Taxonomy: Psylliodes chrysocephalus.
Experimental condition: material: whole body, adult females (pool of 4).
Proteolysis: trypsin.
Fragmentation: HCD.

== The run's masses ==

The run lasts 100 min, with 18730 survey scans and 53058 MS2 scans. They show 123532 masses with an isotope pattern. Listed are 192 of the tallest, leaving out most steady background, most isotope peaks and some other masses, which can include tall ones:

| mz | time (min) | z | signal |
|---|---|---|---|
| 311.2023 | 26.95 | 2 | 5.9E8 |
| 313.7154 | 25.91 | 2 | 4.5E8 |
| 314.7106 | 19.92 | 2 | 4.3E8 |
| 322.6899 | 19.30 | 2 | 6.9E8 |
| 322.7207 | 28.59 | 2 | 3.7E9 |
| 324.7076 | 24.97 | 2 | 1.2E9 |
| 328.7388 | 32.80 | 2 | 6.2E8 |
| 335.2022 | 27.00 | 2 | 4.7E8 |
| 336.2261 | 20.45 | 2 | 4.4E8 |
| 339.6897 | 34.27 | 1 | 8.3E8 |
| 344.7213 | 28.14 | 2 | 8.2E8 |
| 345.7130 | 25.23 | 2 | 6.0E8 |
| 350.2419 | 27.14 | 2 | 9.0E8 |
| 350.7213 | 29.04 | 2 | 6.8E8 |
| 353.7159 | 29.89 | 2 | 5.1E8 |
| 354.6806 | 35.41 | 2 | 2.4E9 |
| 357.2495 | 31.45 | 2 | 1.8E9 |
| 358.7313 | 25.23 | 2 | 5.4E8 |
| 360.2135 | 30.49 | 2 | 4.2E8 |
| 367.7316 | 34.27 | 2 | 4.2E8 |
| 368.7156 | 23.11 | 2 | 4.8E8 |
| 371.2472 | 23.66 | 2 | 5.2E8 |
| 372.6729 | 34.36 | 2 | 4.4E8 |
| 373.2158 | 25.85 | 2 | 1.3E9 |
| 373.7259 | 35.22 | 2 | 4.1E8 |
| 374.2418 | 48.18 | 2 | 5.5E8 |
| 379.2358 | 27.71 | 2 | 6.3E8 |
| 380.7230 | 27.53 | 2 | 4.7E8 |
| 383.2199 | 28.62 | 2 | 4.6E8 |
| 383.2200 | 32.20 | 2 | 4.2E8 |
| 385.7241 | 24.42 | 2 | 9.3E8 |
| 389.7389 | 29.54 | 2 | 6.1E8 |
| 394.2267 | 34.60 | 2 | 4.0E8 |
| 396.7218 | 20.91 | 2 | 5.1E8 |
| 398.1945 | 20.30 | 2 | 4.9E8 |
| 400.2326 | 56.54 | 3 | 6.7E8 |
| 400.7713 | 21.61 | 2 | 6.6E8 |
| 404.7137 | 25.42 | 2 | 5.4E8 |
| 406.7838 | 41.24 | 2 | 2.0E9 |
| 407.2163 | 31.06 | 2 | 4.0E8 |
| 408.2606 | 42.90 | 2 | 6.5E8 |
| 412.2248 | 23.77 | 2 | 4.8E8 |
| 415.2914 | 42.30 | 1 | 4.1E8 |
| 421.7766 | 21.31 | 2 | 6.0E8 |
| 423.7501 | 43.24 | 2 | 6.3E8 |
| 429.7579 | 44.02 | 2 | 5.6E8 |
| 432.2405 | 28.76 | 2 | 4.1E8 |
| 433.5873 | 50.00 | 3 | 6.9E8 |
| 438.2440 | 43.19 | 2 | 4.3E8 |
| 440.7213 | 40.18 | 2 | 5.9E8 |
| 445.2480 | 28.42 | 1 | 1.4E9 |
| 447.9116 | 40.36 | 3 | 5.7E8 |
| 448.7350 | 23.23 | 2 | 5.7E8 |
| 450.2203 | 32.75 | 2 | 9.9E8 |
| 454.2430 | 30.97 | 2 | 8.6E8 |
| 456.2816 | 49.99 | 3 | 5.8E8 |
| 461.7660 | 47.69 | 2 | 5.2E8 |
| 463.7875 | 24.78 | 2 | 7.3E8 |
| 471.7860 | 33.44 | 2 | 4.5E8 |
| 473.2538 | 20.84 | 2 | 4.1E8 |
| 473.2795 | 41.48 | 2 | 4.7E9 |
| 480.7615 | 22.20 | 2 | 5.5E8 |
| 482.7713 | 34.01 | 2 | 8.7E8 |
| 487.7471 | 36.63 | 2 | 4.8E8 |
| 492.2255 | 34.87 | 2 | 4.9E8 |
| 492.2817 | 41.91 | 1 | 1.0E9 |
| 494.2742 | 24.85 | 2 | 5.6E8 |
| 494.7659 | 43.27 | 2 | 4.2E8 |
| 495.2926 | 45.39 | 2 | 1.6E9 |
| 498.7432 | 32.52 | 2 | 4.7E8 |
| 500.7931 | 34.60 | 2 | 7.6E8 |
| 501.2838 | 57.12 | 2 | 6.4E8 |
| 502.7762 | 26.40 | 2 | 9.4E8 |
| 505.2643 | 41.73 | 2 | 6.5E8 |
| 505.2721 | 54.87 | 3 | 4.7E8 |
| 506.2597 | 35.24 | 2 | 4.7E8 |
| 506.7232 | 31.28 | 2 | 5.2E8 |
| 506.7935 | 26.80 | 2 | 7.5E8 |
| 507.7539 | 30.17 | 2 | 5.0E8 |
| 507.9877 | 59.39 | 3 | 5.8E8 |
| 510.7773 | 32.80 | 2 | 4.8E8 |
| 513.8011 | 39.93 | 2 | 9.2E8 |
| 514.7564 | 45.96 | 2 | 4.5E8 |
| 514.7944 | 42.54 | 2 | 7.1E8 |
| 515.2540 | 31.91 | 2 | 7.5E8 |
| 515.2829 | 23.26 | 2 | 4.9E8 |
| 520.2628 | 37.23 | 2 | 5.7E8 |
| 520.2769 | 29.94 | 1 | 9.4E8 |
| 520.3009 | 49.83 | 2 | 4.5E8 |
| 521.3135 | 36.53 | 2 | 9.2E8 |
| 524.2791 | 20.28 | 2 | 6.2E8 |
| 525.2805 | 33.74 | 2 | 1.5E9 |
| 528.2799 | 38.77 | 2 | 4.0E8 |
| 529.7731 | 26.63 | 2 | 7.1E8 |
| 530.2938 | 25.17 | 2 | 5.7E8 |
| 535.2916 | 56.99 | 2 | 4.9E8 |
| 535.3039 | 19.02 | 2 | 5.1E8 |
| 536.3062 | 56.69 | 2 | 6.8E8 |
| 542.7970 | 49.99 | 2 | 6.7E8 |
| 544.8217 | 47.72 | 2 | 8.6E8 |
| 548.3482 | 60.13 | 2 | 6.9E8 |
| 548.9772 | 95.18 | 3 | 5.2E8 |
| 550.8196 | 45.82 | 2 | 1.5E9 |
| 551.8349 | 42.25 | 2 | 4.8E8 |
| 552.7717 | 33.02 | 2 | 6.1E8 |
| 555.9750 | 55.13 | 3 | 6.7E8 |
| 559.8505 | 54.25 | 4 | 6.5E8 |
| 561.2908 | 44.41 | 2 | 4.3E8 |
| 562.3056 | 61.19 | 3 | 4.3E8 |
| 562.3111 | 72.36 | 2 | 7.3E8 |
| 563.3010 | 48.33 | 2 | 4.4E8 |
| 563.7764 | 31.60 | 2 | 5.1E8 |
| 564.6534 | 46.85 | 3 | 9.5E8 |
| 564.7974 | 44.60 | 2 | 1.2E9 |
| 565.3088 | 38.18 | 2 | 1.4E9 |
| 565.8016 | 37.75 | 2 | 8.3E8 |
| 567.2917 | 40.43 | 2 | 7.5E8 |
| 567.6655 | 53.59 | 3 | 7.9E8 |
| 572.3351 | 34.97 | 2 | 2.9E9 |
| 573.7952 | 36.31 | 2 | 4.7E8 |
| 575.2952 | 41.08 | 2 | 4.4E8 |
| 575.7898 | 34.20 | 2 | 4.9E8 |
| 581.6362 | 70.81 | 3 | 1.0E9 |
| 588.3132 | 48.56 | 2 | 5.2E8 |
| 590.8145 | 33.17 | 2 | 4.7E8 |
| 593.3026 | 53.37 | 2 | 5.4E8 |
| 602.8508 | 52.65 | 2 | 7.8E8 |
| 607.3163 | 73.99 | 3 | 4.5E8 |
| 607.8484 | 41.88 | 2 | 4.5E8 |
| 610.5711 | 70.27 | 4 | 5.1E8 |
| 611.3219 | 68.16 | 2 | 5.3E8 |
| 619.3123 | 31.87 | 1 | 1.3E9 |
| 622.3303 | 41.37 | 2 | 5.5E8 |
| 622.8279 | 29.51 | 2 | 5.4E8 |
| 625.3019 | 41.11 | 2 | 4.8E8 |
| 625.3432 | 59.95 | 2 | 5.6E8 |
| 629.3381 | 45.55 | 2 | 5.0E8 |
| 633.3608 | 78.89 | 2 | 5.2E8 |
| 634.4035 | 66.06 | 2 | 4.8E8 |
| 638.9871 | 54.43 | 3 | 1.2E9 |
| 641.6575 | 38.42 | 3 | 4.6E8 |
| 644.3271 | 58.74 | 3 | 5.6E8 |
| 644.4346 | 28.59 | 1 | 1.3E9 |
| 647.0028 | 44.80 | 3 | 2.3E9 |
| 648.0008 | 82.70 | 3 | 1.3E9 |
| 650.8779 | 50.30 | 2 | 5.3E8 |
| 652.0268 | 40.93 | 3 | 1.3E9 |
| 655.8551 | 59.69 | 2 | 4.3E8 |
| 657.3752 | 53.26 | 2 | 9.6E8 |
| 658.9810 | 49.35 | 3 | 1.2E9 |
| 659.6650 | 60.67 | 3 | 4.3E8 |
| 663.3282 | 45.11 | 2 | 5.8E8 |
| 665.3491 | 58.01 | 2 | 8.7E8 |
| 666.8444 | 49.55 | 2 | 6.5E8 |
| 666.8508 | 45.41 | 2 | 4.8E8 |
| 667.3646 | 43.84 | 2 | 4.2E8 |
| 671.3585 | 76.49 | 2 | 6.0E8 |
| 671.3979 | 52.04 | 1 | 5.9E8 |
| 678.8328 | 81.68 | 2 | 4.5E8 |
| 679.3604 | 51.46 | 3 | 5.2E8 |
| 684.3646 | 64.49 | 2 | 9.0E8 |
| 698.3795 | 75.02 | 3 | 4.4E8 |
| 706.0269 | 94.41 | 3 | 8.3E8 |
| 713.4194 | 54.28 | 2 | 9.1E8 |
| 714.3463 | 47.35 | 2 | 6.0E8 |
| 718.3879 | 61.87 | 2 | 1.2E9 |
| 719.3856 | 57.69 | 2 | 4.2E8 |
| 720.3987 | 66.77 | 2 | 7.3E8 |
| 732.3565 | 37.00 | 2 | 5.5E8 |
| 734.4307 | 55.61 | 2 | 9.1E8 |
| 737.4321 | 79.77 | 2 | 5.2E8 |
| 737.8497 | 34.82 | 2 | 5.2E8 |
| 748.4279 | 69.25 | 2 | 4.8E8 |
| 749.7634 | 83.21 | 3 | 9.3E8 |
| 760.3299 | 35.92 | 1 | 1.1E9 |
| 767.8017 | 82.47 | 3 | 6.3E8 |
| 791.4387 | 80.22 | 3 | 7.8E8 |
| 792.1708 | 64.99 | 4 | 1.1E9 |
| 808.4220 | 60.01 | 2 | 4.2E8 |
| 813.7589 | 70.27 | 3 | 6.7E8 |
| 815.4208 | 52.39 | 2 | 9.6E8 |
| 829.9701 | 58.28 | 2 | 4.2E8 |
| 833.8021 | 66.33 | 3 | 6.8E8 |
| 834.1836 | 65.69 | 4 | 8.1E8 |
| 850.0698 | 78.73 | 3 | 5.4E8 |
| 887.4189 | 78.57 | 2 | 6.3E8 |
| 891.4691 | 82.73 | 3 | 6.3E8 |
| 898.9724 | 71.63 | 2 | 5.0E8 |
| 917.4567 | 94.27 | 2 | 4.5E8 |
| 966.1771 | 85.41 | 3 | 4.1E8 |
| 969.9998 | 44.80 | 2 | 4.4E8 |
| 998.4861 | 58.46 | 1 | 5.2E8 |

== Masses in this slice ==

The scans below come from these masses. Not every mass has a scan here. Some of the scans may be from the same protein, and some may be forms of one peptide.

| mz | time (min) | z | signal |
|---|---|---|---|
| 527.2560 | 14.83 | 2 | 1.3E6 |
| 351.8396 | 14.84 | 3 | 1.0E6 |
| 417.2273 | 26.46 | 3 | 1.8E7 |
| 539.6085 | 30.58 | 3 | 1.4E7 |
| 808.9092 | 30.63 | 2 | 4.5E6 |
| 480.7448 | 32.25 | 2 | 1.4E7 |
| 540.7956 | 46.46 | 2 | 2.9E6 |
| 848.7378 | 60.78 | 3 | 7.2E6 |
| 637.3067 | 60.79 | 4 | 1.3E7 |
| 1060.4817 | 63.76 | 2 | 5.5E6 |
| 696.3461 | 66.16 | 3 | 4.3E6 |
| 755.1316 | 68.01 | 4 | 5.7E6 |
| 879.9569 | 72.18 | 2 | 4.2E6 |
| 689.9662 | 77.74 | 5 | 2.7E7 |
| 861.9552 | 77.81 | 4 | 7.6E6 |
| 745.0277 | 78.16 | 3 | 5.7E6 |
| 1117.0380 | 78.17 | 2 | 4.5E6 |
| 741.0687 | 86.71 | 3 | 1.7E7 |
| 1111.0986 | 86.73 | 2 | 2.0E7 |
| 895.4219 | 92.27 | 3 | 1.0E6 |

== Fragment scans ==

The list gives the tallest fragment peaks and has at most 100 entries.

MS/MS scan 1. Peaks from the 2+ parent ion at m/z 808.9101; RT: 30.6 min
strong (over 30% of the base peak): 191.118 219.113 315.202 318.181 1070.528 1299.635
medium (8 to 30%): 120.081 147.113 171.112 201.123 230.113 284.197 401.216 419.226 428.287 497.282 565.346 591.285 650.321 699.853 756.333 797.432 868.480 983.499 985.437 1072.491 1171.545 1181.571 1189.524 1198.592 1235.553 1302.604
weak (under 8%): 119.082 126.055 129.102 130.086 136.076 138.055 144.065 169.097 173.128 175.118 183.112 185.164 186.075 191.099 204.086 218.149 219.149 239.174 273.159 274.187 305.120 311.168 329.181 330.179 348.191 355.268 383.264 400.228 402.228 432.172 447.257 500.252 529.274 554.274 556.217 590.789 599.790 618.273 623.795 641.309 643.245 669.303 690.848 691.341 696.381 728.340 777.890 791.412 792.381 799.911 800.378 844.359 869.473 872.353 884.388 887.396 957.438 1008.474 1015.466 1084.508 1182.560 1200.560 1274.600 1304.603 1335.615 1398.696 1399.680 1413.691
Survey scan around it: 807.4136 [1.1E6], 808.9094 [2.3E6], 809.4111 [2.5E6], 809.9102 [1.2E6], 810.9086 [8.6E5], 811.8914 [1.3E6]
Peaks accounted for:
* 120.08 = imm. F
* 129.10 = y_1-18
* 130.09 = y_1-17
* 147.11 = y_1
* 169.10 = PA internal
* 191.12 = a_2
* 201.12 = y_2-17
* 218.15 = y_2
* 219.11 = b_2
* 230.11 = TQ internal
* 311.17 = VTQ-18 internal
* 315.20 = y_3
* 318.18 = b_3
* 329.18 = VTQ internal
* 330.18 = FVT-18 internal
* 348.19 = FVT internal
* 401.22 = b_4-18
* 419.23 = b_4
* 428.29 = y_4
* 432.17 = TQSD internal
* 529.27 = b_5-18
* 565.35 = y_5
* 590.79 = y_11-18^2
* 591.29 = y_11-17^2
* 599.79 = y_11^2
* 641.31 = y_12-18^2
* 650.32 = y_12^2
* 690.85 = y_13-18^2
* 691.34 = b_13-18^2
* 696.38 = y_6
* 699.85 = y_13^2
* 797.43 = y_7
* 799.91 = p-18^2
* 868.48 = y_8
* 983.50 = y_9
* 1070.53 = y_10
* 1181.57 = y_11-17
* 1189.52 = b_11
* 1198.59 = y_11
* 1299.64 = y_12
* 1302.60 = b_12
* 1398.70 = y_13
* 1399.68 = b_13
Putative peptide: AFVTQSDATMHLPAK - 99%
From: Fumarylacetoacetase (PSYICH_LOCUS9502, A0A9P0GG31)

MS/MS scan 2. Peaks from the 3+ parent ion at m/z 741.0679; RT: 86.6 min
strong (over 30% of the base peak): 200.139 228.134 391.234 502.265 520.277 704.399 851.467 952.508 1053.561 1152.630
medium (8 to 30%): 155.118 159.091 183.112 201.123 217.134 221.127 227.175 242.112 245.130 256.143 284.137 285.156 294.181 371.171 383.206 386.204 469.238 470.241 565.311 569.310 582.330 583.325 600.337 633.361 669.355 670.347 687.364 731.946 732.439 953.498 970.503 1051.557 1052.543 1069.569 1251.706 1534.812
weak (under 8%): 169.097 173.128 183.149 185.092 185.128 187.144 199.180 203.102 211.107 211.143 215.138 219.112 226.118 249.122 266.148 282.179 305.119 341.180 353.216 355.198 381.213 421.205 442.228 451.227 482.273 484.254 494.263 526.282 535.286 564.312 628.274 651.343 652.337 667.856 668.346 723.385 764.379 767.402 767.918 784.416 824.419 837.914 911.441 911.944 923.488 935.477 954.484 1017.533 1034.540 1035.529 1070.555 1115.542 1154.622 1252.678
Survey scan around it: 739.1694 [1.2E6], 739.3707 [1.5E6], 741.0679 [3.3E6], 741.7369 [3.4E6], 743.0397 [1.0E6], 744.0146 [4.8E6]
Peaks accounted for:
* 159.09 = imm. W
* 173.13 = IS-28 internal
* 183.11 = IS-18 internal
* 185.09 = SP internal
* 185.13 = AL internal
* 187.14 = TI-28 internal
* 200.14 = a_2
* 201.12 = IS internal
* 203.10 = TT internal
* 211.11 = b_2-17
* 215.14 = TI internal
* 217.13 = PF-28 internal
* 219.11 = FA internal
* 221.13 = TF-28 internal
* 228.13 = b_2
* 245.13 = PF internal
* 249.12 = TF internal
* 256.14 = PW-28 internal
* 284.14 = PW internal
* 285.16 = b_3
* 294.18 = y_2
* 371.17 = SPW internal
* 383.21 = PWV internal
* 386.20 = b_4
* 391.23 = y_3
* 421.21 = TTFA internal
* 469.24 = b_5-18
* 470.24 = SPWV internal
* 482.27 = PWVV internal
* 484.25 = ISPW internal
* 502.27 = y_4-18
* 520.28 = y_4
* 582.33 = b_6-18
* 583.33 = PWVVT internal
* 600.34 = b_6
* 633.36 = y_5
* 669.36 = b_7-18
* 670.35 = b_7-17
* 687.36 = b_7
* 704.40 = y_6
* 767.92 = y_13^2
* 784.42 = b_8
* 851.47 = y_7
* 952.51 = y_8
* 970.50 = b_9
* 1051.56 = b_10-18
* 1052.54 = b_10-17
* 1053.56 = y_9
* 1069.57 = b_10
* 1152.63 = y_10
* 1251.71 = y_11
Putative peptide: NLGTTISPWVVTTFALEPFK - 99%
From: Fumarylacetoacetase (PSYICH_LOCUS9502, A0A9P0GG31)

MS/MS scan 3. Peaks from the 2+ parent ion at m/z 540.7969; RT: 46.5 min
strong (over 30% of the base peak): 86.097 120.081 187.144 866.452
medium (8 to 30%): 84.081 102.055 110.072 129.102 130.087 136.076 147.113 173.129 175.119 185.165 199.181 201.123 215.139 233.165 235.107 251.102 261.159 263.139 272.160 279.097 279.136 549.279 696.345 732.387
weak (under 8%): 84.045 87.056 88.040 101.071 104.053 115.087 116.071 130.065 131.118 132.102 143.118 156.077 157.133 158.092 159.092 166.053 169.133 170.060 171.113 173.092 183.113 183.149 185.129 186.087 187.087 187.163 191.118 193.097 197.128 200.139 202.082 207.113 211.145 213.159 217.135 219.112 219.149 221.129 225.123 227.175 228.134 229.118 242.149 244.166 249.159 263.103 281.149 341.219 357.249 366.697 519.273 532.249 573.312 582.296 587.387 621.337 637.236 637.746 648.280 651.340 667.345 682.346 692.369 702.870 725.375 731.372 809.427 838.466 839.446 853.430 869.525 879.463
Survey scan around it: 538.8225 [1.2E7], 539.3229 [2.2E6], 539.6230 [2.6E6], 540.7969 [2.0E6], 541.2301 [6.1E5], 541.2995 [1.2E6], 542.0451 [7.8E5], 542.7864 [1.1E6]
Peaks accounted for:
* 86.10 = imm. L/I
* 87.06 = imm. N
* 120.08 = imm. F
* 136.08 = imm. Y
* 143.12 = LG-28 internal
* 158.09 = y_1-17
* 171.11 = LG internal
* 175.12 = y_1
* 187.14 = a_2
* 197.13 = b_2-18
* 215.14 = b_2
* 233.17 = LF-28 internal
* 244.17 = a_3
* 261.16 = LF internal
* 272.16 = b_3
* 532.25 = y_4-17
* 549.28 = y_4
* 696.35 = y_5
* 809.43 = y_6
* 866.45 = y_7
Putative peptide: TLGLFPNYR - 99%
From: Ubiquitin-like protein 7 (PSYICH_LOCUS274, A0A9P0G7T8)

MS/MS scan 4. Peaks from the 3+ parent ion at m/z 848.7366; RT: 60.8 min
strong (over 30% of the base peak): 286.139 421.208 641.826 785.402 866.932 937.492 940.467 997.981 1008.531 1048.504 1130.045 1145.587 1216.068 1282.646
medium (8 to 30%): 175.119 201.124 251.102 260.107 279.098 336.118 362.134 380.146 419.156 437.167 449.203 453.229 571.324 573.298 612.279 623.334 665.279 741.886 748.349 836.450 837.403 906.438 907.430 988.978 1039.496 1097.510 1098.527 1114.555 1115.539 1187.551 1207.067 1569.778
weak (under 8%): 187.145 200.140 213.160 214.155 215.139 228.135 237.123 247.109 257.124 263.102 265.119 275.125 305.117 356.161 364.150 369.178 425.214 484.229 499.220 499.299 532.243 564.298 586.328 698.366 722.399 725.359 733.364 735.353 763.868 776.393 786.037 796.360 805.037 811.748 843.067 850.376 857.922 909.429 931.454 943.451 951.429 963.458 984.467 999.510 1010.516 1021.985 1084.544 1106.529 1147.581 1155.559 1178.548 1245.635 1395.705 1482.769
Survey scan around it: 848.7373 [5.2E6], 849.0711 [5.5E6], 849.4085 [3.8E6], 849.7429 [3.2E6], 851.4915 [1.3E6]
Peaks accounted for:
* 175.12 = y_1
* 201.12 = SI internal
* 237.12 = YT-28 internal
* 247.11 = YT-18 internal
* 251.10 = YS internal
* 263.10 = DF internal
* 265.12 = YT internal
* 275.13 = HH internal
* 279.10 = DY internal
* 286.14 = b_3
* 336.12 = GDY internal
* 362.13 = DYT-18 internal
* 364.15 = TDF internal
* 380.15 = DYT internal
* 421.21 = a_4
* 425.21 = SSIH internal
* 437.17 = GDYT internal
* 449.20 = b_4
* 453.23 = y_3
* 532.24 = b_5-18
* 564.30 = y_10-18^2
* 573.30 = y_10^2
* 623.33 = y_5
* 641.83 = y_11^2
* 665.28 = b_6
* 698.37 = y_12^2
* 722.40 = y_6
* 733.36 = y_13-17^2
* 741.89 = y_13^2
* 776.39 = y_14-18^2
* 785.40 = y_14^2
* 836.45 = y_7
* 843.07 = p-17^3
* 857.92 = y_15-18^2
* 866.93 = y_15^2
* 931.45 = y_16-18^2
* 937.49 = y_8
* 940.47 = y_16^2
* 988.98 = y_17-18^2
* 997.98 = y_17^2
* 1008.53 = y_9
* 1039.50 = y_18-18^2
* 1048.50 = y_18^2
* 1130.05 = y_19^2
* 1145.59 = y_10
* 1178.55 = y_20-18^2
* 1187.55 = y_20^2
* 1207.07 = y_21-18^2
* 1216.07 = y_21^2
* 1282.65 = y_11
* 1482.77 = y_13
Putative peptide: IGDYTDFYSSIHHATNVGIMFR - 99%
From: Fumarylacetoacetase (PSYICH_LOCUS9502, A0A9P0GG31)

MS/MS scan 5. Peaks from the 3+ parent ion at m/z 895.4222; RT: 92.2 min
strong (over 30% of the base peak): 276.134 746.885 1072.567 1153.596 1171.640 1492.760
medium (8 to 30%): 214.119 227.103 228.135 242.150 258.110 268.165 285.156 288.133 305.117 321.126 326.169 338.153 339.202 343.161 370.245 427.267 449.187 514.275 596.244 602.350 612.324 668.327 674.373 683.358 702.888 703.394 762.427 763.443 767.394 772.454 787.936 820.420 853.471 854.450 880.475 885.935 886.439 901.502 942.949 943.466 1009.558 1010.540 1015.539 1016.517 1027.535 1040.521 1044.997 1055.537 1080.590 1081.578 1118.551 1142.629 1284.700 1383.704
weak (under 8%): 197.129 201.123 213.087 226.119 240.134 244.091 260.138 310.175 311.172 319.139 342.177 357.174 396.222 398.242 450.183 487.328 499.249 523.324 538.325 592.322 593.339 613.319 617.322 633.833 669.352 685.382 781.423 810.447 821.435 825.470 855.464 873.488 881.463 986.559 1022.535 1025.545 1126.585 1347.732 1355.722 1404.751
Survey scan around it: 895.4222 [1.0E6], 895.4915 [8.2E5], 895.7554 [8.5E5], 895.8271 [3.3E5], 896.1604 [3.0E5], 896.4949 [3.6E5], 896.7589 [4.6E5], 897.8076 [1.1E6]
Peaks accounted for:
* 310.18 = y_2
* 321.13 = b_2
* 449.19 = b_3
* 596.24 = b_4
* 633.83 = y_10^2
* 746.89 = y_12^2
* 820.42 = y_13^2
* 885.94 = y_14^2
* 886.44 = y_14^2 isotope
* 942.95 = y_15^2
* 1045.00 = y_17^2
* 1118.55 = y_18^2
* 1153.60 = y_9
* 1492.76 = y_12
Putative peptide: (+42.01)-MFQFGFNMFPEIPRPFNMTYK - 99%
From: Ubiquitin fusion degradation protein 1 homolog (PSYICH_LOCUS8255, A0A9P0GBU5)

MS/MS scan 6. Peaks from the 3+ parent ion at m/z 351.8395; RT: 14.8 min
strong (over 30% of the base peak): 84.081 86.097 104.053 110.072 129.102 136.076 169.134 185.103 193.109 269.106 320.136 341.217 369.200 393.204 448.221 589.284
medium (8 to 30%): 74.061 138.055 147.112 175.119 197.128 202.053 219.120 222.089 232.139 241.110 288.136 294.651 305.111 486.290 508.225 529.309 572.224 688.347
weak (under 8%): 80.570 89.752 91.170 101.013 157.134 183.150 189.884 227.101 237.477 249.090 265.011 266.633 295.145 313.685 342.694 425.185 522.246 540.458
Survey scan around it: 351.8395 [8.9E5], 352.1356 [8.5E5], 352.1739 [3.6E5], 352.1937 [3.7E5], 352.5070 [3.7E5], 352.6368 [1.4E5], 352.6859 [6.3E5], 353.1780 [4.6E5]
Peaks accounted for:
* 104.05 = imm. M
* 110.07 = imm. H
* 136.08 = imm. Y
* 169.13 = PV-28 internal
* 175.12 = y_1
* 185.10 = y_3^2
* 197.13 = PV internal
* 232.14 = y_2
* 241.11 = a_2
* 266.63 = y_4^2
* 269.11 = b_2
* 295.15 = y_5^2
* 369.20 = y_3
* 393.20 = y_7^2
* 522.25 = b_5
* 589.28 = y_5
* 688.35 = y_6
Putative peptide: HMPVGYHGR - 99%
From: Fumarylacetoacetase (PSYICH_LOCUS9502, A0A9P0GG31)

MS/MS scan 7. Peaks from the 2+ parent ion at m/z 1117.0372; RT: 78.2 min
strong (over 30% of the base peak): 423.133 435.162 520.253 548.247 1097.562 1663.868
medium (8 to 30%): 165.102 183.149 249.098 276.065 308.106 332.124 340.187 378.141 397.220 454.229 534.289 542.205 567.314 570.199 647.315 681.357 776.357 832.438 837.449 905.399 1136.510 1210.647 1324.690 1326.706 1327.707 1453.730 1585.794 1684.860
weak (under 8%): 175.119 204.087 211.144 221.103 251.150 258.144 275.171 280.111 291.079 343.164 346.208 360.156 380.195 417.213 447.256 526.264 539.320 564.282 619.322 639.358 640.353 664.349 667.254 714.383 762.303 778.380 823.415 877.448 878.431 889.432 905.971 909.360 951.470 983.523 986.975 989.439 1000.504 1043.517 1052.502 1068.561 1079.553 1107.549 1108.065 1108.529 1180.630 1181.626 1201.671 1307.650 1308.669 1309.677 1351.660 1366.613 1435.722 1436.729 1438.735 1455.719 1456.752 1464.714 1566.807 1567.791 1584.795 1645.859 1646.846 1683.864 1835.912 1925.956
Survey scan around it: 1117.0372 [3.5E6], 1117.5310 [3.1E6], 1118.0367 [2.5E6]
Peaks accounted for:
* 183.15 = PI-28 internal
* 211.14 = PI internal
* 258.14 = y_2-17
* 275.17 = y_2
* 276.07 = C(+57.02)D internal
* 280.11 = a_2
* 308.11 = b_2
* 340.19 = PIE internal
* 346.21 = y_3
* 360.16 = DFP internal
* 417.21 = PYGV internal
* 423.13 = b_3
* 447.26 = y_4
* 454.23 = PIEN internal
* 534.29 = y_5
* 542.21 = a_4
* 564.28 = PYGVF internal
* 567.31 = PIENL internal
* 570.20 = b_4
* 667.25 = b_5
* 681.36 = y_6
* 832.44 = y_15^2
* 837.45 = y_8
* 905.97 = y_16^2
* 1000.50 = y_9
* 1079.55 = y_10-18
* 1097.56 = y_10
* 1108.53 = p-17^2
* 1136.51 = b_9
* 1210.65 = y_11
* 1324.69 = y_12
* 1435.72 = y_13-18
* 1436.73 = y_13-18 isotope
* 1453.73 = y_13
* 1566.81 = y_14
* 1645.86 = y_15-18
* 1646.85 = y_15-17
* 1663.87 = y_15
* 1925.96 = y_17
Putative peptide: FC(+57.02)DFPIENLPYGVFSTAQK - 99%
From: Fumarylacetoacetase (PSYICH_LOCUS9502, A0A9P0GG31)

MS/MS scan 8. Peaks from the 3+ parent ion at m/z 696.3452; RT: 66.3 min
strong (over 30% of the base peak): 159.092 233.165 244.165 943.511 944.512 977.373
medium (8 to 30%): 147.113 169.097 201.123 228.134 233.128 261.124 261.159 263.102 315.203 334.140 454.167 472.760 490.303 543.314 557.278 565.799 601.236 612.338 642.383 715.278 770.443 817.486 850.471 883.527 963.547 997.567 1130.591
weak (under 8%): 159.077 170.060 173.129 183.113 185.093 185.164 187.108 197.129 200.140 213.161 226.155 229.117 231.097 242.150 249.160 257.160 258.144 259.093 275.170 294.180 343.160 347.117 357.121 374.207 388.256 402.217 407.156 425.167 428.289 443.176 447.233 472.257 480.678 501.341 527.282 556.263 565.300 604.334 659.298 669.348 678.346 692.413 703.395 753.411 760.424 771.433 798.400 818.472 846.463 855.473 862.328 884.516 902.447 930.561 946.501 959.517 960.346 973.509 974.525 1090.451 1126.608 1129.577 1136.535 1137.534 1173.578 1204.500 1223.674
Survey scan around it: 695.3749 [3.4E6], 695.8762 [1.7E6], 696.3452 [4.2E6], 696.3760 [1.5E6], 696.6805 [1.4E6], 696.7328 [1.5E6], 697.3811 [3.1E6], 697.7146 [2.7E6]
Peaks accounted for:
* 147.11 = y_1
* 226.16 = y_2-18
* 244.17 = y_2
* 315.20 = y_3
* 343.16 = DIN internal
* 428.29 = y_4
* 454.17 = b_4
* 480.68 = b_8-17^2
* 543.31 = y_5
* 601.24 = b_5
* 604.33 = y_11-18^2
* 642.38 = y_6
* 659.30 = b_11^2
* 715.28 = b_6
* 753.41 = y_7-17
* 770.44 = y_7
* 883.53 = y_8
* 960.35 = b_8-17
* 977.37 = b_8
* 997.57 = y_9
* 1090.45 = b_9
* 1204.50 = b_10
Putative peptide: HSDNFNFDINLQVDLAPK - 99%
From: Fumarylacetoacetase (PSYICH_LOCUS9502, A0A9P0GG31)

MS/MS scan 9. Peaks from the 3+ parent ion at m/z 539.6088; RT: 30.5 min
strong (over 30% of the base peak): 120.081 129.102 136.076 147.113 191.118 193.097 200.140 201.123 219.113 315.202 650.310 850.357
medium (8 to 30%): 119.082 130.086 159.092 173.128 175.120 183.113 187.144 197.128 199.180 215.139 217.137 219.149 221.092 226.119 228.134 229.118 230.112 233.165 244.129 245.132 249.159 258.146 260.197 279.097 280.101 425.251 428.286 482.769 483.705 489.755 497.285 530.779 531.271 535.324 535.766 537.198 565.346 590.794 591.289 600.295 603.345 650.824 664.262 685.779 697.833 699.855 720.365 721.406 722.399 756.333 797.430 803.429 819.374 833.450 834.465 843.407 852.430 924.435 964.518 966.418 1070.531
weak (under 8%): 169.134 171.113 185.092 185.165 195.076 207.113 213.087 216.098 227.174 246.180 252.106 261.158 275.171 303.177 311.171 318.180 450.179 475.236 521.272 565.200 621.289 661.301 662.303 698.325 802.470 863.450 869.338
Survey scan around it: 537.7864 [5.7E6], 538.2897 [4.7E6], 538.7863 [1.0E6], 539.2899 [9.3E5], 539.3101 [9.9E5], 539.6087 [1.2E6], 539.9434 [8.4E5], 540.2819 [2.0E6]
Same neutral mass as scan 1, in a different charge state and at about the same time. Shared peaks include that scan's b_3, y_1, y_3, y_4, y_5, y_7, y_10 and y_13^2.
Peaks accounted for:
* 120.08 = imm. F
* 129.10 = y_1-18
* 130.09 = y_1-17
* 147.11 = y_1
* 191.12 = a_2
* 200.14 = y_2-18
* 201.12 = y_2-17
* 219.11 = b_2
* 315.20 = y_3
* 318.18 = b_3
* 428.29 = y_4
* 535.77 = y_10^2
* 565.35 = y_5
* 590.79 = y_11-18^2
* 591.29 = y_11-17^2
* 699.86 = y_13^2
* 797.43 = y_7
* 1070.53 = y_10
Putative peptide: AFVTQSDATMHLPAK - 99%
From: Fumarylacetoacetase (PSYICH_LOCUS9502, A0A9P0GG31)

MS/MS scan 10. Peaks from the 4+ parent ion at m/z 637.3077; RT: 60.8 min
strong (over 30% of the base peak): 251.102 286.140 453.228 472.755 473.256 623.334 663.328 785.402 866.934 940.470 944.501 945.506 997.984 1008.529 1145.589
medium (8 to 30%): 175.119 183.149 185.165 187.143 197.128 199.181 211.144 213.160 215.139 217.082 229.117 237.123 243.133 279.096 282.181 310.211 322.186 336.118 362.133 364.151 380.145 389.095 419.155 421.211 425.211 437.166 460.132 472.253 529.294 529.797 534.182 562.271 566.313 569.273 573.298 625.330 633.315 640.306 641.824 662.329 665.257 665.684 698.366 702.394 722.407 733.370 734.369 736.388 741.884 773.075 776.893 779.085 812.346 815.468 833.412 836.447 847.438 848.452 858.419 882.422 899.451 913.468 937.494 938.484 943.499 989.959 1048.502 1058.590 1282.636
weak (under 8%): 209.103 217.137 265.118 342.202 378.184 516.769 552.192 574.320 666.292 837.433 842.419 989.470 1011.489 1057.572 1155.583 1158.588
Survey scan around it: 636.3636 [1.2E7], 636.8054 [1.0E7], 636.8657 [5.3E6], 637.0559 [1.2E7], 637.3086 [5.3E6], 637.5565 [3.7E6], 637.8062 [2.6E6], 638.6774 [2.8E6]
Peaks accounted for:
* 175.12 = y_1
* 286.14 = b_3
* 322.19 = y_2
* 336.12 = GDY internal
* 362.13 = DYT-18 internal
* 364.15 = TDF internal
* 380.15 = DYT internal
* 425.21 = SSIH internal
* 437.17 = GDYT internal
* 453.23 = y_3
* 566.31 = y_4
* 573.30 = y_10^2
* 623.33 = y_5
* 633.32 = y_11-17^2
* 641.82 = y_11^2
* 698.37 = y_12^2
* 722.41 = y_6
* 733.37 = y_13-17^2
* 741.88 = y_13^2
* 776.89 = y_14-17^2
* 785.40 = y_14^2
* 812.35 = b_7
* 836.45 = y_7
* 858.42 = y_15-17^2
* 866.93 = y_15^2
* 937.49 = y_8
* 940.47 = y_16^2
* 989.47 = y_17-17^2
* 989.96 = b_18^2
* 997.98 = y_17^2
* 1008.53 = y_9
* 1048.50 = y_18^2
* 1145.59 = y_10
* 1282.64 = y_11
Putative peptide: IGDYTDFYSSIHHATNVGIMFR via the M+2 peak - 99%
From: Fumarylacetoacetase (PSYICH_LOCUS9502, A0A9P0GG31)

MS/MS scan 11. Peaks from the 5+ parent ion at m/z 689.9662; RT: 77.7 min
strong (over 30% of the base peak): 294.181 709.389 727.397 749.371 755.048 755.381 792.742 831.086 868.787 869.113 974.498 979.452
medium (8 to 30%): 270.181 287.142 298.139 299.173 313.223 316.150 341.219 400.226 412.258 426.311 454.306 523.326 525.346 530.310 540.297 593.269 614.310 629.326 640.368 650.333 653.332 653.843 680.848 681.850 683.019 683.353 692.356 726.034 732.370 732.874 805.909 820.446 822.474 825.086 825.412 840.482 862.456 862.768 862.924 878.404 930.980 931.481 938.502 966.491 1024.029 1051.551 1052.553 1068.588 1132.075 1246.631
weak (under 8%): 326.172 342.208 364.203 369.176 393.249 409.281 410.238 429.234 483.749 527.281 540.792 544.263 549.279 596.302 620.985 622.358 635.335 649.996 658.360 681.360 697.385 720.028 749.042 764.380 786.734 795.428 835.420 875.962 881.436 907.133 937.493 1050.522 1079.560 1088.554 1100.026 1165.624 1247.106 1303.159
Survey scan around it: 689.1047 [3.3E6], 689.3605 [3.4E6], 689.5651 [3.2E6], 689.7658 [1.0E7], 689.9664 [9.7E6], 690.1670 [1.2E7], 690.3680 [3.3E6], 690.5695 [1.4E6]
Peaks accounted for:
* 270.18 = b_3
* 294.18 = y_2
* 298.14 = DSI-18 internal
* 313.22 = a_4
* 316.15 = DSI internal
* 341.22 = b_4
* 393.25 = y_3
* 426.31 = a_5
* 429.23 = DSIL internal
* 454.31 = b_5
* 483.75 = y_8^2
* 525.35 = b_6
* 530.31 = y_4
* 540.30 = y_9^2
* 596.30 = y_10-17^2
* 620.99 = y_16^3
* 622.36 = b_7-18
* 640.37 = b_7
* 650.00 = y_17^3
* 650.33 = y_17^3 isotope
* 653.33 = y_11^2
* 658.36 = y_5
* 681.85 = y_12^2
* 683.02 = y_18^3
* 683.35 = y_18^3 isotope
* 709.39 = b_8-18
* 726.03 = y_19^3
* 727.40 = b_8
* 732.37 = y_13^2
* 732.87 = y_13^2 isotope
* 755.05 = y_20^3
* 755.38 = y_20^3 isotope
* 792.74 = y_21^3
* 795.43 = y_6
* 805.91 = y_14^2
* 822.47 = b_9-18
* 831.09 = y_22^3
* 840.48 = b_9
* 862.46 = y_15^2
* 868.79 = y_23^3
* 930.98 = y_16^2
* 931.48 = y_16^2 isotope
* 966.49 = y_8
* 974.50 = y_17^2
* 1024.03 = y_18^2
* 1068.59 = b_11
* 1079.56 = y_9
* 1088.55 = y_19^2
* 1132.08 = y_20^2
Putative peptide: IGVAIADSILDLSEVSHLFTGPELGNHQHVFK via the M+2 peak - 99%
From: Fumarylacetoacetase (PSYICH_LOCUS9502, A0A9P0GG31)

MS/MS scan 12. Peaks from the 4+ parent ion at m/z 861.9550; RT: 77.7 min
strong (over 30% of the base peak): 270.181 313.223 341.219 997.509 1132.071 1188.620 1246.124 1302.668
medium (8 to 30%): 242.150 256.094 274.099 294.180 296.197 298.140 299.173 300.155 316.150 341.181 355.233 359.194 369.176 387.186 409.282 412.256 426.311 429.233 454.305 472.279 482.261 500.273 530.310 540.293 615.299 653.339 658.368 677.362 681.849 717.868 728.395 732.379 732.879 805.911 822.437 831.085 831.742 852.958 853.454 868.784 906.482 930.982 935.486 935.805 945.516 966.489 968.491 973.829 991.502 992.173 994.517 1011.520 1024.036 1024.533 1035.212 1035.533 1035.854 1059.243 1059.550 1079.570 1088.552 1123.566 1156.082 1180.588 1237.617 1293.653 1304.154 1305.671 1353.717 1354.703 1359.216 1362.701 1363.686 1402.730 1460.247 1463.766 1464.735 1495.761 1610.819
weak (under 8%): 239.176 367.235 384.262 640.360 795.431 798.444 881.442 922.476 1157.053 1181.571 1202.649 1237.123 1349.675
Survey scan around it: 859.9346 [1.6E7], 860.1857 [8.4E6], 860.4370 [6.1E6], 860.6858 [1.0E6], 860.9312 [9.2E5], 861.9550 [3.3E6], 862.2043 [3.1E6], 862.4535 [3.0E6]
Peaks accounted for:
* 270.18 = b_3
* 294.18 = y_2
* 298.14 = DSI-18 internal
* 300.16 = IAD internal
* 313.22 = a_4
* 316.15 = DSI internal
* 341.22 = b_4
* 355.23 = VAIA internal
* 387.19 = IADS internal
* 426.31 = a_5
* 429.23 = DSIL internal
* 454.31 = b_5
* 530.31 = y_4
* 540.29 = y_9^2
* 640.36 = b_7
* 653.34 = y_11^2
* 658.37 = y_5
* 681.85 = y_12^2
* 732.38 = y_13^2
* 732.88 = y_13^2 isotope
* 795.43 = y_6
* 805.91 = y_14^2
* 831.09 = y_22^3
* 853.45 = y_15-18^2
* 868.78 = y_23^3
* 906.48 = y_24^3
* 922.48 = y_16-17^2
* 930.98 = y_16^2
* 935.49 = y_25^3
* 966.49 = y_8
* 973.83 = y_26^3
* 997.51 = y_27^3
* 1024.04 = y_18^2
* 1024.53 = y_18^2 isotope
* 1035.21 = y_28^3
* 1079.57 = y_9
* 1088.55 = y_19^2
* 1123.57 = y_20-17^2
* 1132.07 = y_20^2
* 1188.62 = y_21^2
* 1237.12 = y_22-18^2
* 1237.62 = y_22-17^2
* 1246.12 = y_22^2
* 1293.65 = y_23-18^2
* 1302.67 = y_23^2
* 1305.67 = y_11
* 1359.22 = y_24^2
* 1362.70 = y_12
* 1402.73 = y_25^2
* 1460.25 = y_26^2
* 1463.77 = y_13
* 1495.76 = y_27^2
* 1610.82 = y_14
Putative peptide: IGVAIADSILDLSEVSHLFTGPELGNHQHVFK via the M+1 peak - 99%
From: Fumarylacetoacetase (PSYICH_LOCUS9502, A0A9P0GG31)

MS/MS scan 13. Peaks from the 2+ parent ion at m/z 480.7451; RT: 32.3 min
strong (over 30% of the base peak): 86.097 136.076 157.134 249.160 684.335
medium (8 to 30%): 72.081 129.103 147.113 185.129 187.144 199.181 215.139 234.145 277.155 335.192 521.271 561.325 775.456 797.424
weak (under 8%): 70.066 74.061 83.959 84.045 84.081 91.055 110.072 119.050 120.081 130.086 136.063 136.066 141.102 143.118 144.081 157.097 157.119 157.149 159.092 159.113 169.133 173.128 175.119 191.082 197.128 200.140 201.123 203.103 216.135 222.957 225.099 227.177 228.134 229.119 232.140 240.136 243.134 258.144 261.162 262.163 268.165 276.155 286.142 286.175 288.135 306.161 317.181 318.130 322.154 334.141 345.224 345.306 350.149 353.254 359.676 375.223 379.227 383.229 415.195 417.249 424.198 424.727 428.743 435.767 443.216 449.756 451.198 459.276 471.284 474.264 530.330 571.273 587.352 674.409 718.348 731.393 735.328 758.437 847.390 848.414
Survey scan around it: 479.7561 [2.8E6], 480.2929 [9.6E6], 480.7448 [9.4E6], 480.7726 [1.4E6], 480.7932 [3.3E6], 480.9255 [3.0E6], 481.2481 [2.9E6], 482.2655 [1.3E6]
Peaks accounted for:
* 74.06 = imm. T
* 84.08 = imm. K-17
* 86.10 = imm. L/I
* 129.10 = y_1-18
* 130.09 = y_1-17
* 136.08 = imm. Y
* 147.11 = y_1
* 159.09 = imm. W
* 216.14 = y_2-18
* 234.15 = y_2
* 249.16 = a_2
* 277.16 = b_2
* 288.14 = WT internal
* 317.18 = y_3-18
* 322.15 = YW-28 internal
* 335.19 = y_3
* 350.15 = YW internal
* 451.20 = YWT internal
* 521.27 = y_4
* 684.34 = y_5
* 797.42 = y_6
Putative peptide: YLYWTSK - 99%
From: Fumarylacetoacetase (PSYICH_LOCUS9502, A0A9P0GG31)
Apparently also in the isolation window: ALTISVVEK, 2+, precursor 480.29. Ions: b_2 185.13, y_2 276.16, b_3 286.18, y_3 375.22, y_5 561.33, y_6 674.41, y_7 775.46

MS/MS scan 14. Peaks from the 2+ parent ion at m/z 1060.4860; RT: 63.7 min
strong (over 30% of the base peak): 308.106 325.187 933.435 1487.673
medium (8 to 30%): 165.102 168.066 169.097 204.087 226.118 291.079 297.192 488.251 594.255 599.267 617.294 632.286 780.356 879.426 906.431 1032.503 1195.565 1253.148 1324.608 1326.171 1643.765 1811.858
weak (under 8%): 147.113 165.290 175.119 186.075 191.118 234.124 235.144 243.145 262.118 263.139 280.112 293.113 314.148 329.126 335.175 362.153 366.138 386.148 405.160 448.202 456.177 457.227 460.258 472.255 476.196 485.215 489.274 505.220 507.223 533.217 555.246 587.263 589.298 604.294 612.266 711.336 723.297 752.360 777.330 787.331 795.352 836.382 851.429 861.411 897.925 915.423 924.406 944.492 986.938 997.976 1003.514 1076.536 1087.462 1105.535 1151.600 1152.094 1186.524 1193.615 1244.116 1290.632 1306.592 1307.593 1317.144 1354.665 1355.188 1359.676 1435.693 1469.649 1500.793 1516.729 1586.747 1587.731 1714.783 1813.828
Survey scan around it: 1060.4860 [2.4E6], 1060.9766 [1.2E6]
Peaks accounted for: -
Putative peptide: no peptide assigned
Some peaks fit a peptide that may have been co-isolated: FC(+57.02)PAGVYEYVPLESGDGMK, 2+, precursor 1059.98. Ions: y_1 147.11, b_2 308.11, y_3 335.18, b_3 405.16, b_4 476.20, y_5 507.22, b_5 533.22, y_6 594.26, b_6 632.29, y_7 723.30, b_7 795.35, y_8 836.38, y_9 933.44, y_10 1032.50, b_9 1087.46, b_10 1186.52, y_11 1195.57, y_12 1324.61, y_13 1487.67, y_14 1586.75, y_15 1643.77, y_17 1811.86

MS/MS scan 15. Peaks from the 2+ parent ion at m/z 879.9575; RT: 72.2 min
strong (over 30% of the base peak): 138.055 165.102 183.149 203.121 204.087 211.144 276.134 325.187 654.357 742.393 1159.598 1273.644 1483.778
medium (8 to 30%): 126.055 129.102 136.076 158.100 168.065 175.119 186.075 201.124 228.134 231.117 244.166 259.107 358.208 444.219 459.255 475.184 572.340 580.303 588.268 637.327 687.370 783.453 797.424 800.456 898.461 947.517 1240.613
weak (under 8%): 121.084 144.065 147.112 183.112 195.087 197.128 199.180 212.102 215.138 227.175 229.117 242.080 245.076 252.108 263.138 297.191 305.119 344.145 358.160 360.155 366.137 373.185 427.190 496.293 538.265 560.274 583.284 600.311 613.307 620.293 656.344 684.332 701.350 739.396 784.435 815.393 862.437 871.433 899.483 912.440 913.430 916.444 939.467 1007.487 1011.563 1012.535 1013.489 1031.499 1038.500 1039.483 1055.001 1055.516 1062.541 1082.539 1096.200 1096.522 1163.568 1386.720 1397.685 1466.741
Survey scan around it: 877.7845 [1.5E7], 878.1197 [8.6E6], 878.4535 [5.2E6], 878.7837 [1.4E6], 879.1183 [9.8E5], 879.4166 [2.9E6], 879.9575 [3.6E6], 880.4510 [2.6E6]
Peaks accounted for:
* 129.10 = y_1-18
* 147.11 = y_1
* 244.17 = y_2
* 259.11 = b_2-17
* 276.13 = b_2
* 325.19 = PLN internal
* 358.21 = y_3
* 360.16 = PDF internal
* 373.19 = b_3
* 459.26 = y_4
* 572.34 = y_5
* 580.30 = y_10^2
* 583.28 = b_5-17
* 588.27 = PDFLD internal
* 600.31 = b_5
* 637.33 = y_11^2
* 684.33 = PLNPDF internal
* 687.37 = y_6
* 701.35 = PDFLDI internal
* 742.39 = y_13^2
* 797.42 = y_14-18^2
* 800.46 = y_7
* 871.43 = p-17^2
* 947.52 = y_8
* 1055.52 = b_9-17
* 1062.54 = y_9
* 1159.60 = y_10
* 1273.64 = y_11
* 1386.72 = y_12
* 1466.74 = y_13-17
* 1483.78 = y_13
Putative peptide: FQPLNPDFLDITNPK - 99%
From: Ubiquitin fusion degradation protein 1 homolog (PSYICH_LOCUS8255, A0A9P0GBU5)

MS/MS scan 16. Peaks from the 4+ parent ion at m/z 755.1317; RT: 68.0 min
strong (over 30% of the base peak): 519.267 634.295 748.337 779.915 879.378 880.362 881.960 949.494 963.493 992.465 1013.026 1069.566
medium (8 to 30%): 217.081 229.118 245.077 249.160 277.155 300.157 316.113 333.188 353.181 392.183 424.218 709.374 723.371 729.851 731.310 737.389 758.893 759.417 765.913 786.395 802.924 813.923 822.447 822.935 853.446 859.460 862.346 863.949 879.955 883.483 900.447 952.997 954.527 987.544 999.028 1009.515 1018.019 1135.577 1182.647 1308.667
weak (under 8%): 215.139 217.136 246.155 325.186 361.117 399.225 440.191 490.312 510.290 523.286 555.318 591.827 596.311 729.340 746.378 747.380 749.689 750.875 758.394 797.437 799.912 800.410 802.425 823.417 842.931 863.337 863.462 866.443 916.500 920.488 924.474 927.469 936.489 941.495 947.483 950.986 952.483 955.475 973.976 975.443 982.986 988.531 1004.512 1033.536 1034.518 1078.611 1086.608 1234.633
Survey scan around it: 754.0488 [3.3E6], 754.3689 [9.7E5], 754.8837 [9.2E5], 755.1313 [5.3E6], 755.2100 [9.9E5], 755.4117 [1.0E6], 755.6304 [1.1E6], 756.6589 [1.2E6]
Peaks accounted for:
* 246.16 = y_2
* 300.16 = b_3
* 333.19 = y_3
* 361.12 = MND internal
* 440.19 = y_7^2
* 510.29 = b_5
* 519.27 = y_4
* 634.30 = y_5
* 723.37 = b_13^2
* 729.85 = y_12^2
* 731.31 = y_6-17
* 748.34 = y_6
* 779.92 = b_14^2
* 786.40 = y_13^2
* 853.45 = b_15^2
* 862.35 = y_7-17
* 879.38 = y_7
* 881.96 = b_16^2
* 963.49 = b_17^2
* 975.44 = y_8-17
* 992.47 = y_8
* 1004.51 = b_18-17^2
* 1013.03 = b_18^2
* 1069.57 = b_19^2
* 1308.67 = b_12
Putative peptide: IGEPIKIENAQDHIFGYVIMNDWSAR via the M+1 peak - 99%
From: Fumarylacetoacetase (PSYICH_LOCUS9502, A0A9P0GG31)

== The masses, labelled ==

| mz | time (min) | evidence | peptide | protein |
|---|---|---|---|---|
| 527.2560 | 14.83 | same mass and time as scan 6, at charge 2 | HMPVGYHGR | Fumarylacetoacetase (A0A9P0GG31) |
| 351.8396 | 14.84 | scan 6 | HMPVGYHGR | Fumarylacetoacetase (A0A9P0GG31) |
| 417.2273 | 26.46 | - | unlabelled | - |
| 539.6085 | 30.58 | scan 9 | AFVTQSDATMHLPAK | Fumarylacetoacetase (A0A9P0GG31) |
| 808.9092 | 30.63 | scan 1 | AFVTQSDATMHLPAK | Fumarylacetoacetase (A0A9P0GG31) |
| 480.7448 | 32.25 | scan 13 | YLYWTSK | Fumarylacetoacetase (A0A9P0GG31) |
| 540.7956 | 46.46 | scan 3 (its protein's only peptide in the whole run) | TLGLFPNYR | Ubiquitin-like protein 7 (A0A9P0G7T8) (rests on one peptide) |
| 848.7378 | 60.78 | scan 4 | IGDYTDFYSSIHHATNVGIMFR | Fumarylacetoacetase (A0A9P0GG31) |
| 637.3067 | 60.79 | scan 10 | IGDYTDFYSSIHHATNVGIMFR via the M+2 peak | Fumarylacetoacetase (A0A9P0GG31) |
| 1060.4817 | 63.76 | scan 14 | unlabelled | - |
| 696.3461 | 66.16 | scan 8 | HSDNFNFDINLQVDLAPK | Fumarylacetoacetase (A0A9P0GG31) |
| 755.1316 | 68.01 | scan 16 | IGEPIKIENAQDHIFGYVIMNDWSAR via the M+1 peak | Fumarylacetoacetase (A0A9P0GG31) |
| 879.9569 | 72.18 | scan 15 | FQPLNPDFLDITNPK | Ubiquitin fusion degradation protein 1 homolog (A0A9P0GBU5) |
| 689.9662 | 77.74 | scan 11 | IGVAIADSILDLSEVSHLFTGPELGNHQHVFK via the M+2 peak | Fumarylacetoacetase (A0A9P0GG31) |
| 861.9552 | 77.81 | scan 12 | IGVAIADSILDLSEVSHLFTGPELGNHQHVFK via the M+1 peak | Fumarylacetoacetase (A0A9P0GG31) |
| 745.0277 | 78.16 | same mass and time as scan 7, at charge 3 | FC(+57.02)DFPIENLPYGVFSTAQK | Fumarylacetoacetase (A0A9P0GG31) |
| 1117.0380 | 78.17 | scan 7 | FC(+57.02)DFPIENLPYGVFSTAQK | Fumarylacetoacetase (A0A9P0GG31) |
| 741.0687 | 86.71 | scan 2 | NLGTTISPWVVTTFALEPFK | Fumarylacetoacetase (A0A9P0GG31) |
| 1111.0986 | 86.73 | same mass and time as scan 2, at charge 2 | NLGTTISPWVVTTFALEPFK | Fumarylacetoacetase (A0A9P0GG31) |
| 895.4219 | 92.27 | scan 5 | (+42.01)-MFQFGFNMFPEIPRPFNMTYK | Ubiquitin fusion degradation protein 1 homolog (A0A9P0GBU5) |

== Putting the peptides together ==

- Scans 1, 2, 4, 6, 7, 8, 9, 10, 11, 12, 13 and 16: 9 peptides of Fumarylacetoacetase (PSYICH_LOCUS9502, A0A9P0GG31). These scans cover residues 10-28, 33-64, 107-143, 155-163, 189-214, 231-250, 266-283 and 298-304 of its 334 residues.
- Scans 5 and 15: 2 peptides of Ubiquitin fusion degradation protein 1 homolog (PSYICH_LOCUS8255, A0A9P0GBU5). These scans cover residues 1-21 and 121-135 of its 298 residues.